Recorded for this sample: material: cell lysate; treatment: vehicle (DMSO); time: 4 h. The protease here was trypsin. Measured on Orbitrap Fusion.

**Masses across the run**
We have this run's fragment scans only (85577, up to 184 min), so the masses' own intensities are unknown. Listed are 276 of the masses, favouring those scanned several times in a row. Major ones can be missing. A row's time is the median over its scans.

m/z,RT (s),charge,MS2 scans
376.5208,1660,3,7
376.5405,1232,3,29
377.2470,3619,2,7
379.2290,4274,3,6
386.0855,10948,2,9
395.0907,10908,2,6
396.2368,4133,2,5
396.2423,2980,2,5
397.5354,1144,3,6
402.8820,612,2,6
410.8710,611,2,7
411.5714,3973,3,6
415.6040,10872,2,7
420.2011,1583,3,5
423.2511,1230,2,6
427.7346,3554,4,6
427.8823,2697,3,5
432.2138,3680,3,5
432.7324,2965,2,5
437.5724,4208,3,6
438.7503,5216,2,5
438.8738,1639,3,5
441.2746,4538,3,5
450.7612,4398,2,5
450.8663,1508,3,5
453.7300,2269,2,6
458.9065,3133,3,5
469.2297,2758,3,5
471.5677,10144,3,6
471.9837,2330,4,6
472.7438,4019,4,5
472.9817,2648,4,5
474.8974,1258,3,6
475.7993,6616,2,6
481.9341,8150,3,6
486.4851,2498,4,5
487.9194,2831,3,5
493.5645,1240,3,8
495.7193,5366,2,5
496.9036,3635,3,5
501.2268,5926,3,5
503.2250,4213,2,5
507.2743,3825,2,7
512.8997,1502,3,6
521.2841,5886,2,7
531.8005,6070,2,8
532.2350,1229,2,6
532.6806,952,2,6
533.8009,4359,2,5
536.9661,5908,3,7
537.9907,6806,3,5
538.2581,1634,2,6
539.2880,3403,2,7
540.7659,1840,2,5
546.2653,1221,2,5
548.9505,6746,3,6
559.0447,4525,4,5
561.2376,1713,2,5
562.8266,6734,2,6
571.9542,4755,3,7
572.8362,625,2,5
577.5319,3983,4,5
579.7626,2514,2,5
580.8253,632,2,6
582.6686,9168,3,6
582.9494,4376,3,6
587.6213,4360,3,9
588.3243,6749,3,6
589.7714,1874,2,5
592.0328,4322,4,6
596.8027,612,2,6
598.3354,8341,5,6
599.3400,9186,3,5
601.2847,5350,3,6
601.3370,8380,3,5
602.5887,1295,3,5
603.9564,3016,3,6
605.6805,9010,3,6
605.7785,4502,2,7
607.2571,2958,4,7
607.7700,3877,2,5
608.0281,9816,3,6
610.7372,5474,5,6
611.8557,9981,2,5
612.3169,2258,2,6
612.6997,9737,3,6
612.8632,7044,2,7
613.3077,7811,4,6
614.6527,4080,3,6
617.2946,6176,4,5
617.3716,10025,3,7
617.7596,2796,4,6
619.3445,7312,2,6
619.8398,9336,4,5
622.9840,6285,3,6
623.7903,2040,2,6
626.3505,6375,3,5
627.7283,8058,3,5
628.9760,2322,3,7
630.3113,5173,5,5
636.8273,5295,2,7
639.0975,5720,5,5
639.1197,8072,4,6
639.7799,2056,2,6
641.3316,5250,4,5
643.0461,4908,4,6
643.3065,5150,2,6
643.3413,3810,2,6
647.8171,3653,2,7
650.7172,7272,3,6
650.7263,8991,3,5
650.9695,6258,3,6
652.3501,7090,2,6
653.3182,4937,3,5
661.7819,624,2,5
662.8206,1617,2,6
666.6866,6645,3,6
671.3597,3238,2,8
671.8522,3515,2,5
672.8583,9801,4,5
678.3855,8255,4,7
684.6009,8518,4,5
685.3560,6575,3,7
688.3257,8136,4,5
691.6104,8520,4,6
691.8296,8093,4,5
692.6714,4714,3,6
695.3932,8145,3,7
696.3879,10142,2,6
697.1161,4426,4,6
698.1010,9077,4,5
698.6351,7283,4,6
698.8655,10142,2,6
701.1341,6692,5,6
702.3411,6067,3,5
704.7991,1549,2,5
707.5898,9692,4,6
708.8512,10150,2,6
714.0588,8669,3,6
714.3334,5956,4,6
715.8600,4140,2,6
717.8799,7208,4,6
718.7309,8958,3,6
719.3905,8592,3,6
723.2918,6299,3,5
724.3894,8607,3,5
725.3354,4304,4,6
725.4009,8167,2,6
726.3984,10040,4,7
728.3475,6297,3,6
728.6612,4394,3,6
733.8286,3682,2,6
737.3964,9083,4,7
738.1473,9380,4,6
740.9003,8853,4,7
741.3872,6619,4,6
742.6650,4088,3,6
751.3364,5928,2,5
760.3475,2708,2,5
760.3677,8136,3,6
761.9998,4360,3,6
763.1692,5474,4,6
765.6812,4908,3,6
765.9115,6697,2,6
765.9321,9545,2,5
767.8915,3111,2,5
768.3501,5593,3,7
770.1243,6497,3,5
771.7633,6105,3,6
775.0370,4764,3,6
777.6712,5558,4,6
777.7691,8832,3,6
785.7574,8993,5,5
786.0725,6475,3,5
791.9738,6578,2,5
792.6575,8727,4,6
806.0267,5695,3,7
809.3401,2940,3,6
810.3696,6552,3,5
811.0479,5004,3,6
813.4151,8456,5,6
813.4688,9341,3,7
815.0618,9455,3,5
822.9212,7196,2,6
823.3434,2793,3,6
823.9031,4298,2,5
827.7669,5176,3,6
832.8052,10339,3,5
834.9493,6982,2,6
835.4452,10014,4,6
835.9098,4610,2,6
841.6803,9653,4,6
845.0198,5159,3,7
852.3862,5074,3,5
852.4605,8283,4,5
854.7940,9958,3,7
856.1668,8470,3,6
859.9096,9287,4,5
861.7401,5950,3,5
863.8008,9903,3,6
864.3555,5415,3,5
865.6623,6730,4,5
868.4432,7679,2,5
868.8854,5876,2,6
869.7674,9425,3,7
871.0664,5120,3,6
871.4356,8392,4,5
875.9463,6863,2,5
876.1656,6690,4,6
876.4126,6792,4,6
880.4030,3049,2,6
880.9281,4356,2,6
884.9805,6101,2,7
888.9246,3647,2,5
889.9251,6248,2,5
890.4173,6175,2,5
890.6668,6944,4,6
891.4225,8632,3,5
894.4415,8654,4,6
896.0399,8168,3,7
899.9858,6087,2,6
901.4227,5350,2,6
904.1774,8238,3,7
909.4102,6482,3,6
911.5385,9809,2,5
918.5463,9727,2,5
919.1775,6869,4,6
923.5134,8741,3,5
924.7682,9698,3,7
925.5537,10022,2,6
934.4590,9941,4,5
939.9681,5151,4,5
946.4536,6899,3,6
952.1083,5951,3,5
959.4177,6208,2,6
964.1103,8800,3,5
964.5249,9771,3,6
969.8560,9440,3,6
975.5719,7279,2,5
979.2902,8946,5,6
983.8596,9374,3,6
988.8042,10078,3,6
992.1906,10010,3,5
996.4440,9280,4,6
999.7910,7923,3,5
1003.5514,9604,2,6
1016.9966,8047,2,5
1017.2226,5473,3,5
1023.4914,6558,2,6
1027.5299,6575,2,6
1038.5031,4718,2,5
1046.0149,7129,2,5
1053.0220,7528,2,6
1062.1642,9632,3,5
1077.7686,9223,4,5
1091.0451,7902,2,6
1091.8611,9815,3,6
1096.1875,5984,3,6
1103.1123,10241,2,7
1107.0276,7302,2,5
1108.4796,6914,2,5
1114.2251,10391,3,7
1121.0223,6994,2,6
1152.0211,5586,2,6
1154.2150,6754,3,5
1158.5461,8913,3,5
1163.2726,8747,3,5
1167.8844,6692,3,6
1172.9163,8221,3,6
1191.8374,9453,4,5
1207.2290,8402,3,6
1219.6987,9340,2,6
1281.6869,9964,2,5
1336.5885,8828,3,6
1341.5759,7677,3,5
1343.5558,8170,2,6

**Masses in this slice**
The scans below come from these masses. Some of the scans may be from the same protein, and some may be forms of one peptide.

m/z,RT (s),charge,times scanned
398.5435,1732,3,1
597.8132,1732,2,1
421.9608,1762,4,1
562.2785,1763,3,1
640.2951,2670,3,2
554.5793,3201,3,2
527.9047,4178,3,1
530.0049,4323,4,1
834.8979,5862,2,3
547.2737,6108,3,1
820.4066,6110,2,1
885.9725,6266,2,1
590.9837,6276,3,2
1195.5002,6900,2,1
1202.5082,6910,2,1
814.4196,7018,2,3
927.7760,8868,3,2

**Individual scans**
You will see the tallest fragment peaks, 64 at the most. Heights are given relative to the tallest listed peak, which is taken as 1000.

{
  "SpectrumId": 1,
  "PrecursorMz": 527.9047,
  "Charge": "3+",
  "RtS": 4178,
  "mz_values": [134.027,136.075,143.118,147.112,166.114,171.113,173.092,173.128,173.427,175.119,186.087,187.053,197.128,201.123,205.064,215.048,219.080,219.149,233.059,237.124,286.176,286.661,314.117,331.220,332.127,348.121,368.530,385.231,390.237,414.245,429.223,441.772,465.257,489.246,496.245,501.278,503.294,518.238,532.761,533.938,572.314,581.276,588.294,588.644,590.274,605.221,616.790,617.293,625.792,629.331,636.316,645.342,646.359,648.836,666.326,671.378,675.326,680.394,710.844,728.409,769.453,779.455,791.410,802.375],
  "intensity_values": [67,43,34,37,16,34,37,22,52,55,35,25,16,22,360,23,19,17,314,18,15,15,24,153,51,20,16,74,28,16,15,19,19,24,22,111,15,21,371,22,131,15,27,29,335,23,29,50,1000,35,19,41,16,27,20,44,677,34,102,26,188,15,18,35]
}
Call: C[+58.0055]AVADSC[+58.0055]AVSLDRR, 0.90
Protein: a variant or close relative of YgeY family selenium metabolism-linked hydrolase (WMQ36_13990, A0ABV1D6P6, Enterocloster hominis)
Identified fragments: 134.027 is a1, 143.118 is internal-AV-CO, 166.114 is y2²⁺, 171.113 is internal-AV, 173.128 is internal-SL-CO, 175.119 is y1, 201.123 is internal-SL, 205.064 is a2, 215.048 is b2-H2O, 233.059 is b2, 314.117 is b3-H2O, 331.220 is y2, 332.127 is b3, 429.223 is y3-NH3, 489.246 is y8²⁺, 532.761 is y9²⁺, 590.274 is y10²⁺, 605.221 is b6, 616.790 is y11-H2O²⁺, 625.792 is y11²⁺, 629.331 is y5-NH3, 646.359 is y5, 666.326 is y12-H2O²⁺, 675.326 is y12²⁺, 710.844 is y13²⁺, 728.409 is y6-NH3

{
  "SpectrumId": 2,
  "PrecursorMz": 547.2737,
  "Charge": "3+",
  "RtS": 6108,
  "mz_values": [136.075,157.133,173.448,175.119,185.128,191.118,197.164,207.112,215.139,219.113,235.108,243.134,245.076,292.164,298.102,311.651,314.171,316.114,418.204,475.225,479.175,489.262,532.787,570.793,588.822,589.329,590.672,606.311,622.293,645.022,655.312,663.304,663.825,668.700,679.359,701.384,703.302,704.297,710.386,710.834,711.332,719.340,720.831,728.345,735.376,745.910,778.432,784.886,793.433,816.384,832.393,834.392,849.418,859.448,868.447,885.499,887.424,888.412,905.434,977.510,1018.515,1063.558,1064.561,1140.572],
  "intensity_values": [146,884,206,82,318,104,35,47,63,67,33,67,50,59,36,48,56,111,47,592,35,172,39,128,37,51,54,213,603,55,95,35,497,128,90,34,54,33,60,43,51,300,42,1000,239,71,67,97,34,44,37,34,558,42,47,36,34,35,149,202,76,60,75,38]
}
Call: ALEDAYKNLFGNER, 0.99
Protein: a variant or close relative of YgeY family selenium metabolism-linked hydrolase (WMQ36_13990, A0ABV1D6P6, Enterocloster hominis)
Identified fragments: 136.075 is Y immonium, 157.133 is a2, 175.119 is y1, 185.128 is b2, 207.112 is internal-AY-CO, 215.139 is internal-LE-CO, 235.108 is internal-AY, 243.134 is internal-LE, 245.076 is internal-ED, 292.164 is internal-YK, 298.102 is internal-EDA-H2O, 311.651 is y5²⁺, 314.171 is b3, 316.114 is internal-EDA, 418.204 is y3, 475.225 is y4, 479.175 is internal-EDAY, 489.262 is y8²⁺, 570.793 is y9²⁺, 606.311 is y10²⁺, 622.293 is y5, 655.312 is y11-NH3²⁺, 663.304 is b6, 663.825 is y11²⁺, 719.340 is y12-H2O²⁺, 728.345 is y12²⁺, 735.376 is y6, 784.886 is y13²⁺, 832.393 is y7-NH3, 849.418 is y7, 887.424 is b8-H2O, 888.412 is b8-NH3, 905.434 is b8, 977.510 is y8, 1018.515 is b9, 1140.572 is y9

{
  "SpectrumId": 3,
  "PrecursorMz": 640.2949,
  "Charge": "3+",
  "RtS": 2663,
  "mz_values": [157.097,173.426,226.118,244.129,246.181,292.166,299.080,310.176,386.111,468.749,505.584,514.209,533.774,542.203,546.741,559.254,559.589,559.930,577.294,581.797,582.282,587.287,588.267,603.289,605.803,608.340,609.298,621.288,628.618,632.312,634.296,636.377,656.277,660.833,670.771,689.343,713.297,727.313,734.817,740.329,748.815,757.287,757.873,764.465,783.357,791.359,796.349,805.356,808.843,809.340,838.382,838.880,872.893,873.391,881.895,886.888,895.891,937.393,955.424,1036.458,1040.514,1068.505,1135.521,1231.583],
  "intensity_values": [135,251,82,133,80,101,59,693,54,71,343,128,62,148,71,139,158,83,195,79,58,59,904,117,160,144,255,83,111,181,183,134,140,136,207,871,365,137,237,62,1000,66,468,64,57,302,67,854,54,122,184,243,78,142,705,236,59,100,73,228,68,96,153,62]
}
Call: GVSC[+58.0055]HGSAPERGDNAIYK, 0.90
Protein: YgeY family selenium metabolism-linked hydrolase (WMQ36_13990, A0ABV1D6P6, Enterocloster hominis)
Identified fragments: 157.097 is b2, 226.118 is b3-H2O, 244.129 is b3, 292.166 is y2-H2O, 299.080 is internal-C[+58.0055]H, 310.176 is y2, 386.111 is internal-SC[+58.0055]H, 468.749 is y8²⁺, 514.209 is a5, 542.203 is b5, 559.254 is y15³⁺, 559.589 is y15³⁺ iso1, 581.797 is y10²⁺, 588.267 is y16³⁺, 608.340 is y5, 621.288 is y17³⁺, 634.296 is prec-H2O³⁺, 656.277 is b13²⁺, 660.833 is y12²⁺, 689.343 is y13²⁺, 713.297 is b14²⁺, 748.815 is b15²⁺, 757.873 is y14²⁺, 796.349 is b16-H2O²⁺, 805.356 is b16²⁺, 838.382 is y15²⁺, 838.880 is y15²⁺ iso1, 872.893 is y16-H2O²⁺, 873.391 is y16-NH3²⁺, 881.895 is y16²⁺, 886.888 is b17²⁺

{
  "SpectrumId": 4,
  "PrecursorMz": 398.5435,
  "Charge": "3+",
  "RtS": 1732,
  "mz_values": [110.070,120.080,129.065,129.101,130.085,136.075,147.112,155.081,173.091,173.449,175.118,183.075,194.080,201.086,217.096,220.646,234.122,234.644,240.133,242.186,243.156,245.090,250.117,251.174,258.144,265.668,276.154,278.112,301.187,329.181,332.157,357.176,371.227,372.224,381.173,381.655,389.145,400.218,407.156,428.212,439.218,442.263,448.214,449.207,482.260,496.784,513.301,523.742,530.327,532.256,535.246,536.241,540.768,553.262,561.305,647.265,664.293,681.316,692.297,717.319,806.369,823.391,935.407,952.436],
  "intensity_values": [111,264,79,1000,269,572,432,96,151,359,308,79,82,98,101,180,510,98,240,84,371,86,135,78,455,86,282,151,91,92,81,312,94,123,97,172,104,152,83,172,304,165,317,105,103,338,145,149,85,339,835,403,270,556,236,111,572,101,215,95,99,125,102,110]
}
Call: IKEAAQNYEK, 0.99
Protein: YgeY family selenium metabolism-linked hydrolase (WMQ36_13990, A0ABV1D6P6, Enterocloster hominis)
Identified fragments: 129.101 is y1-H2O, 130.085 is y1-NH3, 136.075 is Y immonium, 147.112 is y1, 173.091 is internal-EA-CO, 183.075 is internal-EA-H2O, 201.086 is internal-EA, 242.186 is b2, 250.117 is internal-NY-CO, 258.144 is y2-H2O, 276.154 is y2, 278.112 is internal-NY, 329.181 is internal-KEA, 332.157 is y5-H2O²⁺, 371.227 is b3, 389.145 is internal-NYE-H2O, 400.218 is internal-KEAA, 407.156 is internal-NYE, 439.218 is y3, 442.263 is b4, 513.301 is b5, 532.256 is y9-NH3²⁺, 535.246 is y4-H2O, 540.768 is y9²⁺, 553.262 is y4, 664.293 is y5-NH3, 681.316 is y5, 806.369 is y7-NH3, 823.391 is y7, 935.407 is y8-NH3, 952.436 is y8

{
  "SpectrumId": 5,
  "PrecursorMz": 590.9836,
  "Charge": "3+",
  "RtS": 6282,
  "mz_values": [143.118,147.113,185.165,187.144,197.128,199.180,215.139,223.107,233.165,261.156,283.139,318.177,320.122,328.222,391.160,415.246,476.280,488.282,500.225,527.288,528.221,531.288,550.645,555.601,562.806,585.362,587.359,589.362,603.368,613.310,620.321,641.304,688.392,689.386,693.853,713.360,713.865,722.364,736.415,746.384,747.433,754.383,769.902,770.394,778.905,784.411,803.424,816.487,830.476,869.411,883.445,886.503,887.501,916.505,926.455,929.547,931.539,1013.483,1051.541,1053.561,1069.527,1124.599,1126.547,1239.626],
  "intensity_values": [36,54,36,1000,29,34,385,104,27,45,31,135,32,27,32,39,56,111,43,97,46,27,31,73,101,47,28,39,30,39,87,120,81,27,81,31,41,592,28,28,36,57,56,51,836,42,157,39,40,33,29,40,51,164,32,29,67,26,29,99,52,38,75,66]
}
Call: TLIGFDAHIDTVGIGNK, 0.99
Protein: YgeY family selenium metabolism-linked hydrolase (WMQ36_13990, A0ABV1D6P6, Enterocloster hominis)
Identified fragments: 147.113 is y1, 187.144 is a2, 197.128 is b2-H2O, 215.139 is b2, 261.156 is y2, 318.177 is y3, 320.122 is internal-GFD, 328.222 is b3, 391.160 is internal-GFDA, 488.282 is y5, 527.288 is y10²⁺, 562.806 is y11²⁺, 620.321 is y12²⁺, 688.392 is y7, 693.853 is y13²⁺, 713.360 is y14-H2O²⁺, 713.865 is y14-H2O²⁺ iso1, 722.364 is y14²⁺, 769.902 is y15-H2O²⁺, 770.394 is y15-NH3²⁺, 778.905 is y15²⁺, 803.424 is y8, 916.505 is y9, 1053.561 is y10, 1124.599 is y11, 1239.626 is y12

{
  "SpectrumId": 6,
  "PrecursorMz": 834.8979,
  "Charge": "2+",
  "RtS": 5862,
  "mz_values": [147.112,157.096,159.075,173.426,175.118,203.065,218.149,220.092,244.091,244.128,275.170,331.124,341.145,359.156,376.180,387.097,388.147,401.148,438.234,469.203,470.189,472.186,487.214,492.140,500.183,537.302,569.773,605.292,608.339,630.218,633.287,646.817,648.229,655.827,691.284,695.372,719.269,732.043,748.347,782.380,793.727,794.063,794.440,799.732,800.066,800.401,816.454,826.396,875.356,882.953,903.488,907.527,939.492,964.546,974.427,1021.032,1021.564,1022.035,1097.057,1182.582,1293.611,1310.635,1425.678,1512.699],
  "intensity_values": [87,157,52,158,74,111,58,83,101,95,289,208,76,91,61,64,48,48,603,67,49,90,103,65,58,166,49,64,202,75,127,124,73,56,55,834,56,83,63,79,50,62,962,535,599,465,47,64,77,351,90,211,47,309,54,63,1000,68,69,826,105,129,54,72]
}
Call: GVSDQC[+58.0055]GGIVSAVYGAK, 0.90
Protein: YgeY family selenium metabolism-linked hydrolase (WMQ36_13990, A0ABV1D6P6, Enterocloster hominis)
Identified fragments: 147.112 is y1, 157.096 is b2, 159.075 is internal-SA, 203.065 is internal-SD, 218.149 is y2, 244.091 is internal-DQ, 244.128 is b3, 275.170 is y3, 331.124 is internal-SDQ, 341.145 is b4-H2O, 359.156 is b4, 438.234 is y4, 469.203 is b5-H2O, 470.189 is b5-NH3, 487.214 is b5, 492.140 is internal-SDQC[+58.0055], 537.302 is y5, 608.339 is y6, 630.218 is b6-H2O, 646.817 is y13-H2O²⁺, 648.229 is b6, 655.827 is y13²⁺, 695.372 is y7, 794.440 is y8, 875.356 is b9, 907.527 is y9, 964.546 is y10, 974.427 is b10, 1021.564 is y11, 1182.582 is y12, 1293.611 is y13-NH3, 1310.635 is y13, 1425.678 is y14, 1512.699 is y15

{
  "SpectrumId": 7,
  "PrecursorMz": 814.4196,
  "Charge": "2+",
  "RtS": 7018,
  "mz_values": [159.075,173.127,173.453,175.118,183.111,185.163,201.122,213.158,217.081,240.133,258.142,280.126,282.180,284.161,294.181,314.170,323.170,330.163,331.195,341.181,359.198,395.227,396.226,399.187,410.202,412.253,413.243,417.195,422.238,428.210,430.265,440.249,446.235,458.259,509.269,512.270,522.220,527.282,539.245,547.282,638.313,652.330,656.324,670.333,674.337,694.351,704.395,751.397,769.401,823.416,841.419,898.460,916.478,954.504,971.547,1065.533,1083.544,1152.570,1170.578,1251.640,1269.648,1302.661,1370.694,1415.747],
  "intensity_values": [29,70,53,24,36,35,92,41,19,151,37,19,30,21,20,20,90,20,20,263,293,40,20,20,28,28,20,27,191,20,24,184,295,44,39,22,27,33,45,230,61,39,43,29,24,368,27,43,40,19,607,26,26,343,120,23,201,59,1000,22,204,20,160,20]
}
Call: GTVTVSEIFFTSPSR, 0.99
Protein: a variant or close relative of YgeY family selenium metabolism-linked hydrolase (WMQ36_13990, A0ABV1D6P6, Enterocloster hominis)
Identified fragments: 159.075 is b2, 173.127 is internal-TV-CO, 175.118 is y1, 183.111 is internal-TV-H2O, 201.122 is internal-TV, 217.081 is internal-SE, 240.133 is b3-H2O, 258.142 is b3, 330.163 is internal-SEI, 341.181 is b4-H2O, 417.195 is internal-TVSE, 430.265 is a5, 440.249 is b5-H2O, 446.235 is y4, 458.259 is b5, 527.282 is b6-H2O, 547.282 is y5, 656.324 is b7-H2O, 674.337 is b7, 694.351 is y6, 769.401 is b8-H2O, 823.416 is y7-H2O, 841.419 is y7, 916.478 is b9-H2O, 954.504 is y8, 1065.533 is y9-H2O, 1083.544 is y9, 1152.570 is y10-H2O, 1170.578 is y10, 1370.694 is y12

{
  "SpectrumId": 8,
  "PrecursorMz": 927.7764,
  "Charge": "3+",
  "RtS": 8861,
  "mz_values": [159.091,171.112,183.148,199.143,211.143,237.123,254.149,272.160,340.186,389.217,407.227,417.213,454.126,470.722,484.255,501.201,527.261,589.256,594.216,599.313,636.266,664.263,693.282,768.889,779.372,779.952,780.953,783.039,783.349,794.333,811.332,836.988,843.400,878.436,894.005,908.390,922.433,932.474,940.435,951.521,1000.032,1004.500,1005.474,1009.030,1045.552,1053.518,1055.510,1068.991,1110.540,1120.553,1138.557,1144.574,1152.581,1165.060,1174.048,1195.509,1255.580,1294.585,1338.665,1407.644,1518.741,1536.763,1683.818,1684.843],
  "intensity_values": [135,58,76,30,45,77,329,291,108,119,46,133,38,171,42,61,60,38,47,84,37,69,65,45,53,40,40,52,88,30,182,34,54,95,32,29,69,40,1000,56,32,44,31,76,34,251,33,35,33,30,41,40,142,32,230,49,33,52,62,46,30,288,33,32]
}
Call: GLTYPIEC[+58.0055]YFPTWVIPEDHDVTK, 0.90
Protein: a variant or close relative of YgeY family selenium metabolism-linked hydrolase (WMQ36_13990, A0ABV1D6P6, Enterocloster hominis)
Identified fragments: 159.091 is W immonium, 171.112 is b2, 183.148 is internal-PI-CO, 211.143 is internal-PI, 254.149 is b3-H2O, 272.160 is b3, 340.186 is internal-PIE, 417.213 is b4-H2O, 454.126 is internal-EC[+58.0055]Y, 470.722 is y8²⁺, 484.255 is internal-PTWV, 501.201 is internal-PIEC[+58.0055], 527.261 is y9²⁺, 594.216 is internal-PEDHD, 599.313 is y5, 664.263 is internal-PIEC[+58.0055]Y, 693.282 is internal-PEDHDV, 768.889 is y13²⁺, 811.332 is internal-PIEC[+58.0055]YF, 922.433 is y8-H2O, 940.435 is y8, 1053.518 is y9, 1068.991 is y17²⁺, 1152.581 is y10, 1174.048 is y19²⁺, 1255.580 is y20²⁺, 1338.665 is y11, 1518.741 is y13-H2O, 1536.763 is y13, 1683.818 is y14

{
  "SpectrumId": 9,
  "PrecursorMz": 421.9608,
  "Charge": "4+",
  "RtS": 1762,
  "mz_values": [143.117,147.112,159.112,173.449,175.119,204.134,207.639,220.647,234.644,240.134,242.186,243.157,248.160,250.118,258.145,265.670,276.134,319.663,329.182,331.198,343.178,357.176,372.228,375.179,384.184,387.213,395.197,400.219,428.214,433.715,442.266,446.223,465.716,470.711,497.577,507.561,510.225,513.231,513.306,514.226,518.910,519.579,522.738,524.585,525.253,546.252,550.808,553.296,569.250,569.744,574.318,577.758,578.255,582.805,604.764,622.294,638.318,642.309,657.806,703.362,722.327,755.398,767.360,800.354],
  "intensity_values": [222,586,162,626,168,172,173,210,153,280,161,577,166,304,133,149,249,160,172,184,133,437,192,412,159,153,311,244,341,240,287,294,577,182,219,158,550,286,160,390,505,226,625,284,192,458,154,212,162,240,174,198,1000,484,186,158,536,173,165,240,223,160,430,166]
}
Compared with scan 4, the neutral mass is about 491.21 Da heavier. Shared peaks include that scan's b2, b4, b5 and y1. Shifted by that mass: that scan's y2 to 767.360 (y6 here).
Call: IKEAAQNYEKDM[Oxidation]TK, 0.99
Protein: YgeY family selenium metabolism-linked hydrolase (WMQ36_13990, A0ABV1D6P6, Enterocloster hominis)
Identified fragments: 147.112 is y1, 240.134 is internal-KE-H2O, 242.186 is b2, 248.160 is y2, 258.145 is internal-KE, 319.663 is y5²⁺, 329.182 is internal-KEA, 331.198 is y3-CH4SO, 375.179 is y6-H2O²⁺, 384.184 is y6²⁺, 395.197 is y3, 400.219 is internal-KEAA, 433.715 is y7-CH4SO²⁺, 442.266 is b4, 446.223 is y4-CH4SO, 465.716 is y7²⁺, 510.225 is y4, 513.306 is b5, 514.226 is y8-NH3²⁺, 522.738 is y8²⁺, 524.585 is y13³⁺, 574.318 is y5-CH4SO, 577.758 is y9-H2O²⁺, 578.255 is y9-NH3²⁺, 622.294 is y10²⁺, 638.318 is y5, 657.806 is y11²⁺, 703.362 is y6-CH4SO, 722.327 is y12²⁺, 755.398 is b7, 767.360 is y6

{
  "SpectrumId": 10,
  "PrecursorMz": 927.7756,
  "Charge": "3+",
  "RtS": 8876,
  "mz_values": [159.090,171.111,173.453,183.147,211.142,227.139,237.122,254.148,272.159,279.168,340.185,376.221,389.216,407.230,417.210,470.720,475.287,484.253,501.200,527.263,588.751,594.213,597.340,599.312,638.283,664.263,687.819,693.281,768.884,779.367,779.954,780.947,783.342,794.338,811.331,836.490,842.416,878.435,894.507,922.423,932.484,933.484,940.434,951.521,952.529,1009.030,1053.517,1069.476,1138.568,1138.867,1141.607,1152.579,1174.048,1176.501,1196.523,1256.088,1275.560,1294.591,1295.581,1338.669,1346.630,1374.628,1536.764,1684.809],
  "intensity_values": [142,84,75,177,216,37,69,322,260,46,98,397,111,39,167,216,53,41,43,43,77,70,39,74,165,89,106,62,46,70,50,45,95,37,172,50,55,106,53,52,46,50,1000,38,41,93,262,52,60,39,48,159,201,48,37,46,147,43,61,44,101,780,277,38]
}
The same precursor as scan 8 and at about the same time. Shared peaks include that scan's y8²⁺, y9, y9²⁺, y10, y11, y13, y13²⁺ and y19²⁺.
Call: GLTYPIEC[+58.0055]YFPTWVIPEDHDVTK, 0.90
Protein: a variant or close relative of YgeY family selenium metabolism-linked hydrolase (WMQ36_13990, A0ABV1D6P6, Enterocloster hominis)
Identified fragments: 159.090 is W immonium, 171.111 is b2, 183.147 is internal-PI-CO, 211.142 is internal-PI, 254.148 is b3-H2O, 272.159 is b3, 340.185 is internal-PIE, 417.210 is b4-H2O, 470.720 is y8²⁺, 484.253 is internal-PTWV, 501.200 is internal-PIEC[+58.0055], 527.263 is y9²⁺, 594.213 is internal-PEDHD, 597.340 is internal-PTWVI, 599.312 is y5, 664.263 is internal-PIEC[+58.0055]Y, 693.281 is internal-PEDHDV, 768.884 is y13²⁺, 811.331 is internal-PIEC[+58.0055]YF, 842.416 is y14²⁺, 922.423 is y8-H2O, 940.434 is y8, 1053.517 is y9, 1152.579 is y10, 1174.048 is y19²⁺, 1338.669 is y11, 1536.764 is y13

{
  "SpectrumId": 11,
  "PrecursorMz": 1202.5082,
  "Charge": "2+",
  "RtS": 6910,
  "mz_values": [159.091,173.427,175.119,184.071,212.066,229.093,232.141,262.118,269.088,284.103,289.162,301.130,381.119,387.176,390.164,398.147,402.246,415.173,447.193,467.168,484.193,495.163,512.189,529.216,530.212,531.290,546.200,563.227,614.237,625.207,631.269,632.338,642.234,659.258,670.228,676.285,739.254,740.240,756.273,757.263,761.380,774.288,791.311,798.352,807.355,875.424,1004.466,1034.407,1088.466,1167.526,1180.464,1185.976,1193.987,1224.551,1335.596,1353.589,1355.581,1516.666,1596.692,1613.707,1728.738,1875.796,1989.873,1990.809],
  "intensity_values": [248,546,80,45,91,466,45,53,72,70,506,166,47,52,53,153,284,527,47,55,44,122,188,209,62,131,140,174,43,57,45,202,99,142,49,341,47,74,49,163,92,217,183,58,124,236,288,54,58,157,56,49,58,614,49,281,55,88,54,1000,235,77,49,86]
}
Call: NNWNFDPYEGYENETEIGGR, 0.99
Protein: a variant or close relative of YgeY family selenium metabolism-linked hydrolase (WMQ36_13990, A0ABV1D6P6, Enterocloster hominis)
Identified fragments: 159.091 is W immonium, 175.119 is y1, 212.066 is b2-NH3, 229.093 is b2, 232.141 is y2, 262.118 is internal-NF, 289.162 is y3, 301.130 is internal-NW, 387.176 is a3, 390.164 is internal-PYE, 398.147 is b3-NH3, 402.246 is y4, 415.173 is b3, 512.189 is b4-NH3, 529.216 is b4, 531.290 is y5, 563.227 is internal-WNFD, 632.338 is y6, 659.258 is b5-NH3, 676.285 is b5, 761.380 is y7, 774.288 is b6-NH3, 791.311 is b6, 798.352 is y14-H2O²⁺, 807.355 is y14²⁺, 875.424 is y8, 1004.466 is y9, 1034.407 is b8-NH3, 1088.466 is y18²⁺, 1167.526 is y10, 1180.464 is b9, 1193.987 is prec-NH3²⁺, 1224.551 is y11, 1353.589 is y12, 1516.666 is y13, 1596.692 is y14-NH3, 1613.707 is y14, 1728.738 is y15, 1875.796 is y16

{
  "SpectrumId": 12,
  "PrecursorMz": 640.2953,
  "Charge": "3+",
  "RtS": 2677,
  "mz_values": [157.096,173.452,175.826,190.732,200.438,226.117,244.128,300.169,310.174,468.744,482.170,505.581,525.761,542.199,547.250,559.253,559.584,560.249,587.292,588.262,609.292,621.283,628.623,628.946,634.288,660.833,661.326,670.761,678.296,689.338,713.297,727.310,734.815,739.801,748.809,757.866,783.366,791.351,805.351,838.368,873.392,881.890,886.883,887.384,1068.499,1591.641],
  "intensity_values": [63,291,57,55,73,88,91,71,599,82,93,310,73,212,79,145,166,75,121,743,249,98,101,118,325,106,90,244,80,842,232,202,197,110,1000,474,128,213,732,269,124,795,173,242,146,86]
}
Same precursor as scan 3 and at about the same time. Recurring here: scan 3's y12²⁺, y13²⁺, y14²⁺, y15²⁺, y15³⁺, y16²⁺, y16³⁺ and y17³⁺.
Call: GVSC[+58.0055]HGSAPERGDNAIYK, 0.90
Protein: YgeY family selenium metabolism-linked hydrolase (WMQ36_13990, A0ABV1D6P6, Enterocloster hominis)
Identified fragments: 157.096 is b2, 226.117 is b3-H2O, 244.128 is b3, 310.174 is y2, 468.744 is y8²⁺, 542.199 is b5, 559.253 is y15³⁺, 559.584 is y15³⁺ iso1, 588.262 is y16³⁺, 621.283 is y17³⁺, 634.288 is prec-H2O³⁺, 660.833 is y12²⁺, 689.338 is y13²⁺, 713.297 is b14²⁺, 739.801 is b15-H2O²⁺, 748.809 is b15²⁺, 757.866 is y14²⁺, 805.351 is b16²⁺, 838.368 is y15²⁺, 881.890 is y16²⁺, 886.883 is b17²⁺, 887.384 is b17²⁺ iso1

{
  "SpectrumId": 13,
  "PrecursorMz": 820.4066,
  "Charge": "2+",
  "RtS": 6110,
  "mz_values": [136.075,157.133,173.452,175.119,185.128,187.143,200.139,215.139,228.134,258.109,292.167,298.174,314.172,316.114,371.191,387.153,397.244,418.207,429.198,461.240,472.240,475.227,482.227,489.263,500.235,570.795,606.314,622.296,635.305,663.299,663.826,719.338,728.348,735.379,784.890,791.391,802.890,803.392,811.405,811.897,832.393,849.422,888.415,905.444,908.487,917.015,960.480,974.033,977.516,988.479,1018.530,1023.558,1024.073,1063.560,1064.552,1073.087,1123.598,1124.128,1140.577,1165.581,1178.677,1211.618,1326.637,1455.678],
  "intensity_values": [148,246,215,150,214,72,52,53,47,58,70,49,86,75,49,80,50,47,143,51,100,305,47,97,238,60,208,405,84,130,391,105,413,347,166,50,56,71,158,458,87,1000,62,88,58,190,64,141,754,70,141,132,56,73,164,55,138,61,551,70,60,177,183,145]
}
Same neutral mass as scan 2, at another charge and at about the same time. Shared peaks include that scan's y8, y8²⁺, y9, y9²⁺, y10²⁺, y11²⁺, y12²⁺ and y13²⁺.
Call: ALEDAYKNLFGNER, 0.99
Protein: a variant or close relative of YgeY family selenium metabolism-linked hydrolase (WMQ36_13990, A0ABV1D6P6, Enterocloster hominis)
Identified fragments: 136.075 is Y immonium, 157.133 is a2, 175.119 is y1, 185.128 is b2, 200.139 is internal-NL-CO, 228.134 is internal-NL, 292.167 is internal-YK, 314.172 is b3, 316.114 is internal-EDA, 418.207 is y3, 429.198 is b4, 472.240 is a5, 475.227 is y4, 482.227 is b5-H2O, 489.263 is y8²⁺, 500.235 is b5, 570.795 is y9²⁺, 606.314 is y10²⁺, 622.296 is y5, 635.305 is a6, 663.299 is b6, 663.826 is y11²⁺, 719.338 is y12-H2O²⁺, 728.348 is y12²⁺, 735.379 is y6, 784.890 is y13²⁺, 791.391 is b7, 811.405 is prec-H2O²⁺, 811.897 is prec-NH3²⁺, 832.393 is y7-NH3, 849.422 is y7, 888.415 is b8-NH3, 905.444 is b8, 960.480 is y8-NH3, 977.516 is y8, 1018.530 is b9, 1140.577 is y9, 1165.581 is b10, 1211.618 is y10, 1326.637 is y11, 1455.678 is y12

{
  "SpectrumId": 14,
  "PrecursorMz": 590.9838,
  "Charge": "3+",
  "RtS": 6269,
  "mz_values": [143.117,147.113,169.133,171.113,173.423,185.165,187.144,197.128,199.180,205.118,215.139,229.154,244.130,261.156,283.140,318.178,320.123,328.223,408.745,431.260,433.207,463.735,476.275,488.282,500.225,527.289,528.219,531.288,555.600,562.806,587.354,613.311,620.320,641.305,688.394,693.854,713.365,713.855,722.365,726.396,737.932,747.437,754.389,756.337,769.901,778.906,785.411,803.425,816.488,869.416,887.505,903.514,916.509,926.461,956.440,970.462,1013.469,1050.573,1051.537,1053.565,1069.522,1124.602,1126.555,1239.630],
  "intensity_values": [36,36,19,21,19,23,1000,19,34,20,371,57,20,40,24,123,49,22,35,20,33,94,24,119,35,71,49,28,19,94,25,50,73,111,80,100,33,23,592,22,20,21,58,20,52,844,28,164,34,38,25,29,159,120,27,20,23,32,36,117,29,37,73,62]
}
The same precursor as scan 5 and at about the same time. Shared peaks include that scan's y10²⁺, y11, y11²⁺, y12, y12²⁺, y13²⁺, y14²⁺ and y15²⁺.
Call: TLIGFDAHIDTVGIGNK, 0.99
Protein: YgeY family selenium metabolism-linked hydrolase (WMQ36_13990, A0ABV1D6P6, Enterocloster hominis)
Identified fragments: 143.117 is internal-IG-CO, 147.113 is y1, 171.113 is internal-IG, 187.144 is a2, 197.128 is b2-H2O, 215.139 is b2, 244.130 is y2-NH3, 261.156 is y2, 318.178 is y3, 320.123 is internal-GFD, 328.223 is b3, 431.260 is y4, 433.207 is internal-IGFD, 488.282 is y5, 527.289 is y10²⁺, 562.806 is y11²⁺, 587.354 is y6, 620.320 is y12²⁺, 688.394 is y7, 693.854 is y13²⁺, 713.365 is y14-H2O²⁺, 713.855 is y14-NH3²⁺, 722.365 is y14²⁺, 769.901 is y15-H2O²⁺, 778.906 is y15²⁺, 785.411 is y8-H2O, 803.425 is y8, 916.509 is y9, 1053.565 is y10, 1124.602 is y11, 1239.630 is y12

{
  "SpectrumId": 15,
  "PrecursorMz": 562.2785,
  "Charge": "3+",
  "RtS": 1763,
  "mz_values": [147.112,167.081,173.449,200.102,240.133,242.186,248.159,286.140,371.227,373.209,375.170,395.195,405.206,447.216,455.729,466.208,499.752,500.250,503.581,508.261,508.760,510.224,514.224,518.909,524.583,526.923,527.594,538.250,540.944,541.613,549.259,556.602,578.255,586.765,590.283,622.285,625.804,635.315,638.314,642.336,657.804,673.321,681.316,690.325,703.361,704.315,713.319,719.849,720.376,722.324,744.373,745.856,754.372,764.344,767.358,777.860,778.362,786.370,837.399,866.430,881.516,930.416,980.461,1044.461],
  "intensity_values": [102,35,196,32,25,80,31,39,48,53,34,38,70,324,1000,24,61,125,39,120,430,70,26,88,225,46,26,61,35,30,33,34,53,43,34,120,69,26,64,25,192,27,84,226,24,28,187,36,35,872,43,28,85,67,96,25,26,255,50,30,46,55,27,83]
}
Same neutral mass as scan 9, in a different charge state and at about the same time. Recurring here: that scan's y3, y4, y5, y6, y10²⁺, y11²⁺, y12²⁺ and y13³⁺.
Call: IKEAAQNYEKDM[Oxidation]TK, 0.99
Protein: YgeY family selenium metabolism-linked hydrolase (WMQ36_13990, A0ABV1D6P6, Enterocloster hominis)
Identified fragments: 147.112 is y1, 242.186 is b2, 248.159 is y2, 371.227 is b3, 395.195 is y3, 510.224 is y4, 514.224 is y8-NH3²⁺, 524.583 is y13³⁺, 540.944 is prec-CH4SO³⁺, 556.602 is prec-NH3³⁺, 578.255 is y9-NH3²⁺, 586.765 is y9²⁺, 590.283 is y10-CH4SO²⁺, 622.285 is y10²⁺, 625.804 is y11-CH4SO²⁺, 638.314 is y5, 657.804 is y11²⁺, 690.325 is y12-CH4SO²⁺, 703.361 is y6-CH4SO, 713.319 is y12-H2O²⁺, 722.324 is y12²⁺, 754.372 is y13-CH4SO²⁺, 767.358 is y6, 777.860 is y13-NH3²⁺, 778.362 is y13-NH3²⁺ iso1, 786.370 is y13²⁺, 930.416 is y7, 980.461 is y8-CH4SO, 1044.461 is y8

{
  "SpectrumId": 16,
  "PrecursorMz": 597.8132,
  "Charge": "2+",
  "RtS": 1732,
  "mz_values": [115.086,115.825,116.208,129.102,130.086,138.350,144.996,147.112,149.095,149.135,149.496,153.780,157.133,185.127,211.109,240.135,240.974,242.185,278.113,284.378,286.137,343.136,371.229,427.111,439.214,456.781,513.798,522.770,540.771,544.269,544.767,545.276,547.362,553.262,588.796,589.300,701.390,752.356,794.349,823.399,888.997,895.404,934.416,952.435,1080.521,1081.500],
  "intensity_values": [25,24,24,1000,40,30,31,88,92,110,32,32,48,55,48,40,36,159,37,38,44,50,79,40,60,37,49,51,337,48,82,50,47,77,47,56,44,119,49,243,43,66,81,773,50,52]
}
Call: IKEAAQNYEK via the M+1 peak, 0.99
Protein: YgeY family selenium metabolism-linked hydrolase (WMQ36_13990, A0ABV1D6P6, Enterocloster hominis)
Identified fragments: 129.102 is y1-H2O, 130.086 is y1-NH3, 147.112 is y1, 242.185 is b2, 278.113 is internal-NY, 371.229 is b3, 439.214 is y3, 540.771 is y9²⁺, 553.262 is y4, 588.796 is prec-NH3²⁺, 589.300 is prec-NH3²⁺ iso1, 752.356 is y6, 823.399 is y7, 934.416 is y8-H2O, 952.435 is y8, 1080.521 is y9

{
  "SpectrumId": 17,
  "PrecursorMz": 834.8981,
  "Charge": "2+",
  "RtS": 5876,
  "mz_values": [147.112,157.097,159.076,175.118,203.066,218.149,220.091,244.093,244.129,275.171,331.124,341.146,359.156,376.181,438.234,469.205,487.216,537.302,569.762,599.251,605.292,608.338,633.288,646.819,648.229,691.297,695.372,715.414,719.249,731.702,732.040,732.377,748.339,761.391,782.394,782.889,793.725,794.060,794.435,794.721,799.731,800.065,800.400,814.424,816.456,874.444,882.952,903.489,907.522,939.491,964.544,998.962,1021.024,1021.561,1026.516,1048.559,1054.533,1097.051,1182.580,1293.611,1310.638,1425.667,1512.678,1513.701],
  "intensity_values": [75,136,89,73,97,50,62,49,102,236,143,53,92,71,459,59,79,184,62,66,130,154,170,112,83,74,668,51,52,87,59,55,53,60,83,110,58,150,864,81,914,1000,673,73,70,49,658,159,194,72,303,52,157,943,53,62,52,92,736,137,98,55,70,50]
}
Same precursor as scan 6 and at about the same time. The peaks in common include that scan's y7, y8, y9, y10, y11, y12, y13 and y14.
Call: GVSDQC[+58.0055]GGIVSAVYGAK, 0.90
Protein: YgeY family selenium metabolism-linked hydrolase (WMQ36_13990, A0ABV1D6P6, Enterocloster hominis)
Identified fragments: 147.112 is y1, 157.097 is b2, 159.076 is internal-SA, 203.066 is internal-SD, 218.149 is y2, 244.093 is internal-DQ, 244.129 is b3, 275.171 is y3, 331.124 is internal-SDQ, 341.146 is b4-H2O, 359.156 is b4, 438.234 is y4, 469.205 is b5-H2O, 487.216 is b5, 537.302 is y5, 608.338 is y6, 646.819 is y13-H2O²⁺, 648.229 is b6, 695.372 is y7, 748.339 is y15-NH3²⁺, 794.435 is y8, 907.522 is y9, 964.544 is y10, 1021.561 is y11, 1182.580 is y12, 1293.611 is y13-NH3, 1310.638 is y13, 1425.667 is y14

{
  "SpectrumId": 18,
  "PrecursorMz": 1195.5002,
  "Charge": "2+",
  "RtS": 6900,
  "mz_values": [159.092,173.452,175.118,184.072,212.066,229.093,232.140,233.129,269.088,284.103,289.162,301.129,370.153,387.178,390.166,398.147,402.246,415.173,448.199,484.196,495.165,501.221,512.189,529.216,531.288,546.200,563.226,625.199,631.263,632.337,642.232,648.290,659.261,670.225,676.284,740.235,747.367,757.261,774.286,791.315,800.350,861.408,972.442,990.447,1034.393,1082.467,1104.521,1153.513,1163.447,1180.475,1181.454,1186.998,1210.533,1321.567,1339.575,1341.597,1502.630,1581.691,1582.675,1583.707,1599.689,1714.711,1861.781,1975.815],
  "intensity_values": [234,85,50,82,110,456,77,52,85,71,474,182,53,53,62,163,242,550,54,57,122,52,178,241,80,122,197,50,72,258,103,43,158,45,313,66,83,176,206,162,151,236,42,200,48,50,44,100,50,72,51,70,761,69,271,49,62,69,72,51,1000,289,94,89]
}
Call: NNWNFDPYEGYENDTEIGGR, 0.99
Protein: YgeY family selenium metabolism-linked hydrolase (WMQ36_13990, A0ABV1D6P6, Enterocloster hominis)
Identified fragments: 159.092 is W immonium, 175.118 is y1, 212.066 is b2-NH3, 229.093 is b2, 232.140 is y2, 289.162 is y3, 301.129 is internal-NW, 387.178 is a3, 390.166 is internal-PYE, 398.147 is b3-NH3, 402.246 is y4, 415.173 is b3, 448.199 is internal-WNF, 501.221 is a4, 512.189 is b4-NH3, 529.216 is b4, 531.288 is y5, 563.226 is internal-WNFD, 632.337 is y6, 648.290 is a5, 659.261 is b5-NH3, 676.284 is b5, 747.367 is y7, 774.286 is b6-NH3, 791.315 is b6, 800.350 is y14²⁺, 861.408 is y8, 972.442 is y9-H2O, 990.447 is y9, 1034.393 is b8-NH3, 1153.513 is y10, 1163.447 is b9-NH3, 1180.475 is b9, 1186.998 is prec-NH3²⁺, 1210.533 is y11, 1321.567 is y12-H2O, 1339.575 is y12, 1502.630 is y13, 1581.691 is y14-H2O, 1582.675 is y14-NH3, 1599.689 is y14, 1714.711 is y15, 1861.781 is y16, 1975.815 is y17

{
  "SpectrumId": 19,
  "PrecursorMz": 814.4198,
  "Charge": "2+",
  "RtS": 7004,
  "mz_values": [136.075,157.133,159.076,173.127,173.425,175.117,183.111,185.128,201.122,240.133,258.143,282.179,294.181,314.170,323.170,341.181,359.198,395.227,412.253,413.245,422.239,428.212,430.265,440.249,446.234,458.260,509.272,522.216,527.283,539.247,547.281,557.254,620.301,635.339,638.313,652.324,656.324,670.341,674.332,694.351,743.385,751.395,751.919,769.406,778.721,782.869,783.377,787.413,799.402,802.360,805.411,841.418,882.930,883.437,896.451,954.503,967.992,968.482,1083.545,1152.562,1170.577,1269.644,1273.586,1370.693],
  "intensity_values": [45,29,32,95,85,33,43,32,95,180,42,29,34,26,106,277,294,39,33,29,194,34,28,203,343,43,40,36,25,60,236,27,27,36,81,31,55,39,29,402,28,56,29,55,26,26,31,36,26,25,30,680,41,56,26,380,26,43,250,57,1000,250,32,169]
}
Same precursor as scan 7 and at about the same time. Recurring here: scan 7's y4, y5, y6, y7, y8, y9, y10 and y12.
Call: GTVTVSEIFFTSPSR, 0.99
Protein: a variant or close relative of YgeY family selenium metabolism-linked hydrolase (WMQ36_13990, A0ABV1D6P6, Enterocloster hominis)
Identified fragments: 159.076 is b2, 173.127 is internal-TV-CO, 175.117 is y1, 183.111 is internal-TV-H2O, 201.122 is internal-TV, 240.133 is b3-H2O, 258.143 is b3, 341.181 is b4-H2O, 430.265 is a5, 440.249 is b5-H2O, 446.234 is y4, 458.260 is b5, 509.272 is internal-IFFT, 527.283 is b6-H2O, 547.281 is y5, 656.324 is b7-H2O, 674.332 is b7, 694.351 is y6, 769.406 is b8-H2O, 787.413 is b8, 805.411 is prec-H2O²⁺, 841.418 is y7, 954.503 is y8, 1083.545 is y9, 1152.562 is y10-H2O, 1170.577 is y10, 1269.644 is b12, 1370.693 is y12

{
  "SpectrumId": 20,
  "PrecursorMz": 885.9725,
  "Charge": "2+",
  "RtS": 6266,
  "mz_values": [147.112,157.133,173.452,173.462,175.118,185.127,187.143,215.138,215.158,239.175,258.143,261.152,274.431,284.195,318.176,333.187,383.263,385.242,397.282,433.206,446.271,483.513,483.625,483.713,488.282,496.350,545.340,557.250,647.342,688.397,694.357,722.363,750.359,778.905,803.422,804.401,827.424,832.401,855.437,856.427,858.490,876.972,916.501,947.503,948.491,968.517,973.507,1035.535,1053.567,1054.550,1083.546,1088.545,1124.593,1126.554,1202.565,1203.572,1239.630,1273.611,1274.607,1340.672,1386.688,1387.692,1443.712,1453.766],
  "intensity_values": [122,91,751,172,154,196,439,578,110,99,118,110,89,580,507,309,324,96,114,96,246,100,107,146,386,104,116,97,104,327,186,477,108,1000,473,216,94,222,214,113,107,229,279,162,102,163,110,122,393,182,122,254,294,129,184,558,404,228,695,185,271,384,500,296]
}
The same neutral mass as scan 14, in a different charge state and at about the same time. The peaks in common include that scan's y7, y8, y9, y10, y11, y12, y14²⁺ and y15²⁺.
Call: TLIGFDAHIDTVGIGNK, 0.99
Protein: YgeY family selenium metabolism-linked hydrolase (WMQ36_13990, A0ABV1D6P6, Enterocloster hominis)
Identified fragments: 147.112 is y1, 187.143 is a2, 215.138 is b2, 258.143 is internal-TVG, 261.152 is y2, 318.176 is y3, 385.242 is b4, 433.206 is internal-IGFD, 488.282 is y5, 647.342 is b6, 688.397 is y7, 722.363 is y14²⁺, 778.905 is y15²⁺, 803.422 is y8, 804.401 is b16-NH3²⁺, 855.437 is b8, 876.972 is prec-H2O²⁺, 916.501 is y9, 968.517 is b9, 1053.567 is y10, 1083.546 is b10, 1124.593 is y11, 1239.630 is y12, 1340.672 is b13, 1386.688 is y13, 1387.692 is y13 iso1, 1443.712 is y14, 1453.766 is b14
Looks chimeric with: ALVVLADNDQNAVLSAR, 2+, precursor 884.98. Ions: 175.118 is y1, 185.127 is b2, 284.195 is b3, 333.187 is y3, 383.263 is b4, 446.271 is y4, 496.350 is b5, 545.340 is y5, 973.507 is y9, 1202.565 is y11, 1273.611 is y12

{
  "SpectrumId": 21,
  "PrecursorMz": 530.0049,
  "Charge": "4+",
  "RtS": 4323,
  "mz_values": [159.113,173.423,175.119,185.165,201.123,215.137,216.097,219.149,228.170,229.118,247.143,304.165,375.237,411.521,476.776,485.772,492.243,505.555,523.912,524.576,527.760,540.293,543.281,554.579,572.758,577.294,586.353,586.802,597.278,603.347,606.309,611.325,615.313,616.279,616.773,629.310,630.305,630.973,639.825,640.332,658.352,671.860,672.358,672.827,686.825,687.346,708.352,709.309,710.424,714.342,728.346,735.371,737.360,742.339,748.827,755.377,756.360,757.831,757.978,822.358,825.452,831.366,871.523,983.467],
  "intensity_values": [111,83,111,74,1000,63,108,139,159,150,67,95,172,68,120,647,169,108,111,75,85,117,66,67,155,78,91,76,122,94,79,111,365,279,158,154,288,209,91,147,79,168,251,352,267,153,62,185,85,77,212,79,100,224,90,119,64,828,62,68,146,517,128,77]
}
Call: DIVKFPGESC[+58.0055]DEKAHIDR, 0.90
Protein: YgeY family selenium metabolism-linked hydrolase (WMQ36_13990, A0ABV1D6P6, Enterocloster hominis)
Identified fragments: 175.119 is y1, 201.123 is a2, 228.170 is internal-VK, 229.118 is b2, 247.143 is y6³⁺, 375.237 is internal-VKF, 492.243 is y8²⁺, 505.555 is y13³⁺, 540.293 is y4, 554.579 is y14³⁺, 572.758 is y9²⁺, 597.278 is y15³⁺, 603.347 is b5, 611.325 is y5, 616.279 is y10²⁺, 616.773 is b11-NH3²⁺, 630.305 is y16³⁺, 709.309 is y12²⁺, 748.827 is y13-H2O²⁺, 757.831 is y13²⁺, 822.358 is y14-H2O²⁺, 831.366 is y14²⁺

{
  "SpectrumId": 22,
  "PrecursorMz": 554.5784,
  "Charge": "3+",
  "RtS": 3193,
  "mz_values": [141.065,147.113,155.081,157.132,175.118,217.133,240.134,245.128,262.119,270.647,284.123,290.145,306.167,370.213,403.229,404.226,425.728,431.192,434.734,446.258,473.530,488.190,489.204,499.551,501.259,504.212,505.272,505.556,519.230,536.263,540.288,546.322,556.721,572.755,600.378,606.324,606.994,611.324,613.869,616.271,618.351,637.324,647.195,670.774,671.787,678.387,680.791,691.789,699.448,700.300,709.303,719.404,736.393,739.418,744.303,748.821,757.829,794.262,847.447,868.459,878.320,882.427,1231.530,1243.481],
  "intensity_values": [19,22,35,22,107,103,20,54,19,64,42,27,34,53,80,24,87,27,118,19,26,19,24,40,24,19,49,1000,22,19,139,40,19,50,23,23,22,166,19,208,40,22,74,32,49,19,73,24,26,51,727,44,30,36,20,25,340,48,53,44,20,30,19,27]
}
Relative to scan 21, the neutral mass is about 455.28 Da lighter. Recurring here: scan 21's y1, y4, y5, y9²⁺, y10²⁺, y12²⁺, y13²⁺ and y13³⁺.
Call: FPGESC[+58.0055]DEKAHIDR, 0.90
Protein: YgeY family selenium metabolism-linked hydrolase (WMQ36_13990, A0ABV1D6P6, Enterocloster hominis)
Identified fragments: 155.081 is internal-PG, 175.118 is y1, 217.133 is a2, 245.128 is b2, 270.647 is y4²⁺, 284.123 is internal-PGE, 290.145 is y2, 306.167 is y5²⁺, 370.213 is y6²⁺, 403.229 is y3, 425.728 is y7-H2O²⁺, 431.192 is b4, 434.734 is y7²⁺, 505.556 is y13³⁺, 540.288 is y4, 572.755 is y9²⁺, 611.324 is y5, 616.271 is y10²⁺, 647.195 is internal-PGESC[+58.0055]D, 671.787 is y11-H2O²⁺, 680.791 is y11²⁺, 700.300 is y12-H2O²⁺, 709.303 is y12²⁺, 739.418 is y6, 744.303 is b13²⁺, 748.821 is y13-H2O²⁺, 757.829 is y13²⁺, 794.262 is b7, 868.459 is y7, 1231.530 is y10
Looks chimeric with: FNQTITATGR, 2+, precursor 554.79. Ions: 262.119 is b2, 404.226 is y4, 505.272 is y5, 618.351 is y6, 719.404 is y7

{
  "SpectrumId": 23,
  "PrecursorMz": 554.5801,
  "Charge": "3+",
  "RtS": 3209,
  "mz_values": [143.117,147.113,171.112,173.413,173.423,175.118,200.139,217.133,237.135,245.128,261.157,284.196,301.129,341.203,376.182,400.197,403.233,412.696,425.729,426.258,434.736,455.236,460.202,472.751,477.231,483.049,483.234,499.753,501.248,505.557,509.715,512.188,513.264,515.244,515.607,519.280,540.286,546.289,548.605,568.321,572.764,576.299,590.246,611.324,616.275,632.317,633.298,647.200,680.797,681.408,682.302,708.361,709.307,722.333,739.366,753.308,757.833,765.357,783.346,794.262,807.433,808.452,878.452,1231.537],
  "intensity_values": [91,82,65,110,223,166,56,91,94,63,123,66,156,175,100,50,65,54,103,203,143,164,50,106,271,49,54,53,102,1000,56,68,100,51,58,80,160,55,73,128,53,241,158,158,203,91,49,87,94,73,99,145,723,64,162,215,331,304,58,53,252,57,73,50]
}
Same precursor as scan 22 and at about the same time. The peaks in common include scan 22's y7²⁺, y9²⁺, y10, y10²⁺, y11²⁺, y12²⁺, y13²⁺ and y13³⁺.
Call: FPGESC[+58.0055]DEKAHIDR, 0.90
Protein: YgeY family selenium metabolism-linked hydrolase (WMQ36_13990, A0ABV1D6P6, Enterocloster hominis)
Identified fragments: 175.118 is y1, 217.133 is a2, 245.128 is b2, 403.233 is y3, 425.729 is y7-H2O²⁺, 434.736 is y7²⁺, 483.234 is y8-H2O²⁺, 505.557 is y13³⁺, 540.286 is y4, 572.764 is y9²⁺, 611.324 is y5, 616.275 is y10²⁺, 647.200 is internal-PGESC[+58.0055]D, 680.797 is y11²⁺, 709.307 is y12²⁺, 757.833 is y13²⁺, 794.262 is b7, 1231.537 is y10

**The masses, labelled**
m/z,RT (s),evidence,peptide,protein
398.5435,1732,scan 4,IKEAAQNYEK,YgeY family selenium metabolism-linked hydrolase (A0ABV1D6P6)
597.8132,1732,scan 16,IKEAAQNYEK via the M+1 peak,YgeY family selenium metabolism-linked hydrolase (A0ABV1D6P6)
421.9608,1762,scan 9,IKEAAQNYEKDM[Oxidation]TK,YgeY family selenium metabolism-linked hydrolase (A0ABV1D6P6)
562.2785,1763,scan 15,IKEAAQNYEKDM[Oxidation]TK,YgeY family selenium metabolism-linked hydrolase (A0ABV1D6P6)
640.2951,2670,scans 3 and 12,GVSC[+58.0055]HGSAPERGDNAIYK,YgeY family selenium metabolism-linked hydrolase (A0ABV1D6P6)
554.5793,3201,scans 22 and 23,FPGESC[+58.0055]DEKAHIDR,YgeY family selenium metabolism-linked hydrolase (A0ABV1D6P6)
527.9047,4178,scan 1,C[+58.0055]AVADSC[+58.0055]AVSLDRR,a variant or close relative of YgeY family selenium metabolism-linked hydrolase (A0ABV1D6P6)
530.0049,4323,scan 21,DIVKFPGESC[+58.0055]DEKAHIDR,YgeY family selenium metabolism-linked hydrolase (A0ABV1D6P6)
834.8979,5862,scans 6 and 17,GVSDQC[+58.0055]GGIVSAVYGAK,YgeY family selenium metabolism-linked hydrolase (A0ABV1D6P6)
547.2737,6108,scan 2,ALEDAYKNLFGNER,a variant or close relative of YgeY family selenium metabolism-linked hydrolase (A0ABV1D6P6)
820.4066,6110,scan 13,ALEDAYKNLFGNER,a variant or close relative of YgeY family selenium metabolism-linked hydrolase (A0ABV1D6P6)
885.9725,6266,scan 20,TLIGFDAHIDTVGIGNK,YgeY family selenium metabolism-linked hydrolase (A0ABV1D6P6)
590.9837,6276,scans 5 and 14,TLIGFDAHIDTVGIGNK,YgeY family selenium metabolism-linked hydrolase (A0ABV1D6P6)
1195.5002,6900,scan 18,NNWNFDPYEGYENDTEIGGR,YgeY family selenium metabolism-linked hydrolase (A0ABV1D6P6)
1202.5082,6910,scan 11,NNWNFDPYEGYENETEIGGR,a variant or close relative of YgeY family selenium metabolism-linked hydrolase (A0ABV1D6P6)
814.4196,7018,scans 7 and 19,GTVTVSEIFFTSPSR,a variant or close relative of YgeY family selenium metabolism-linked hydrolase (A0ABV1D6P6)
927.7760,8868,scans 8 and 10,GLTYPIEC[+58.0055]YFPTWVIPEDHDVTK,a variant or close relative of YgeY family selenium metabolism-linked hydrolase (A0ABV1D6P6)

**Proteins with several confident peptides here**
- Scans 1, 2, 3, 4, 5, 6, 7, 8, 9, 10, 11, 12, 13, 14, 15, 16, 17, 18, 19, 20, 21, 22 and 23: 13 peptides of YgeY family selenium metabolism-linked hydrolase (WMQ36_13990, A0ABV1D6P6, Enterocloster hominis) or of its close relatives.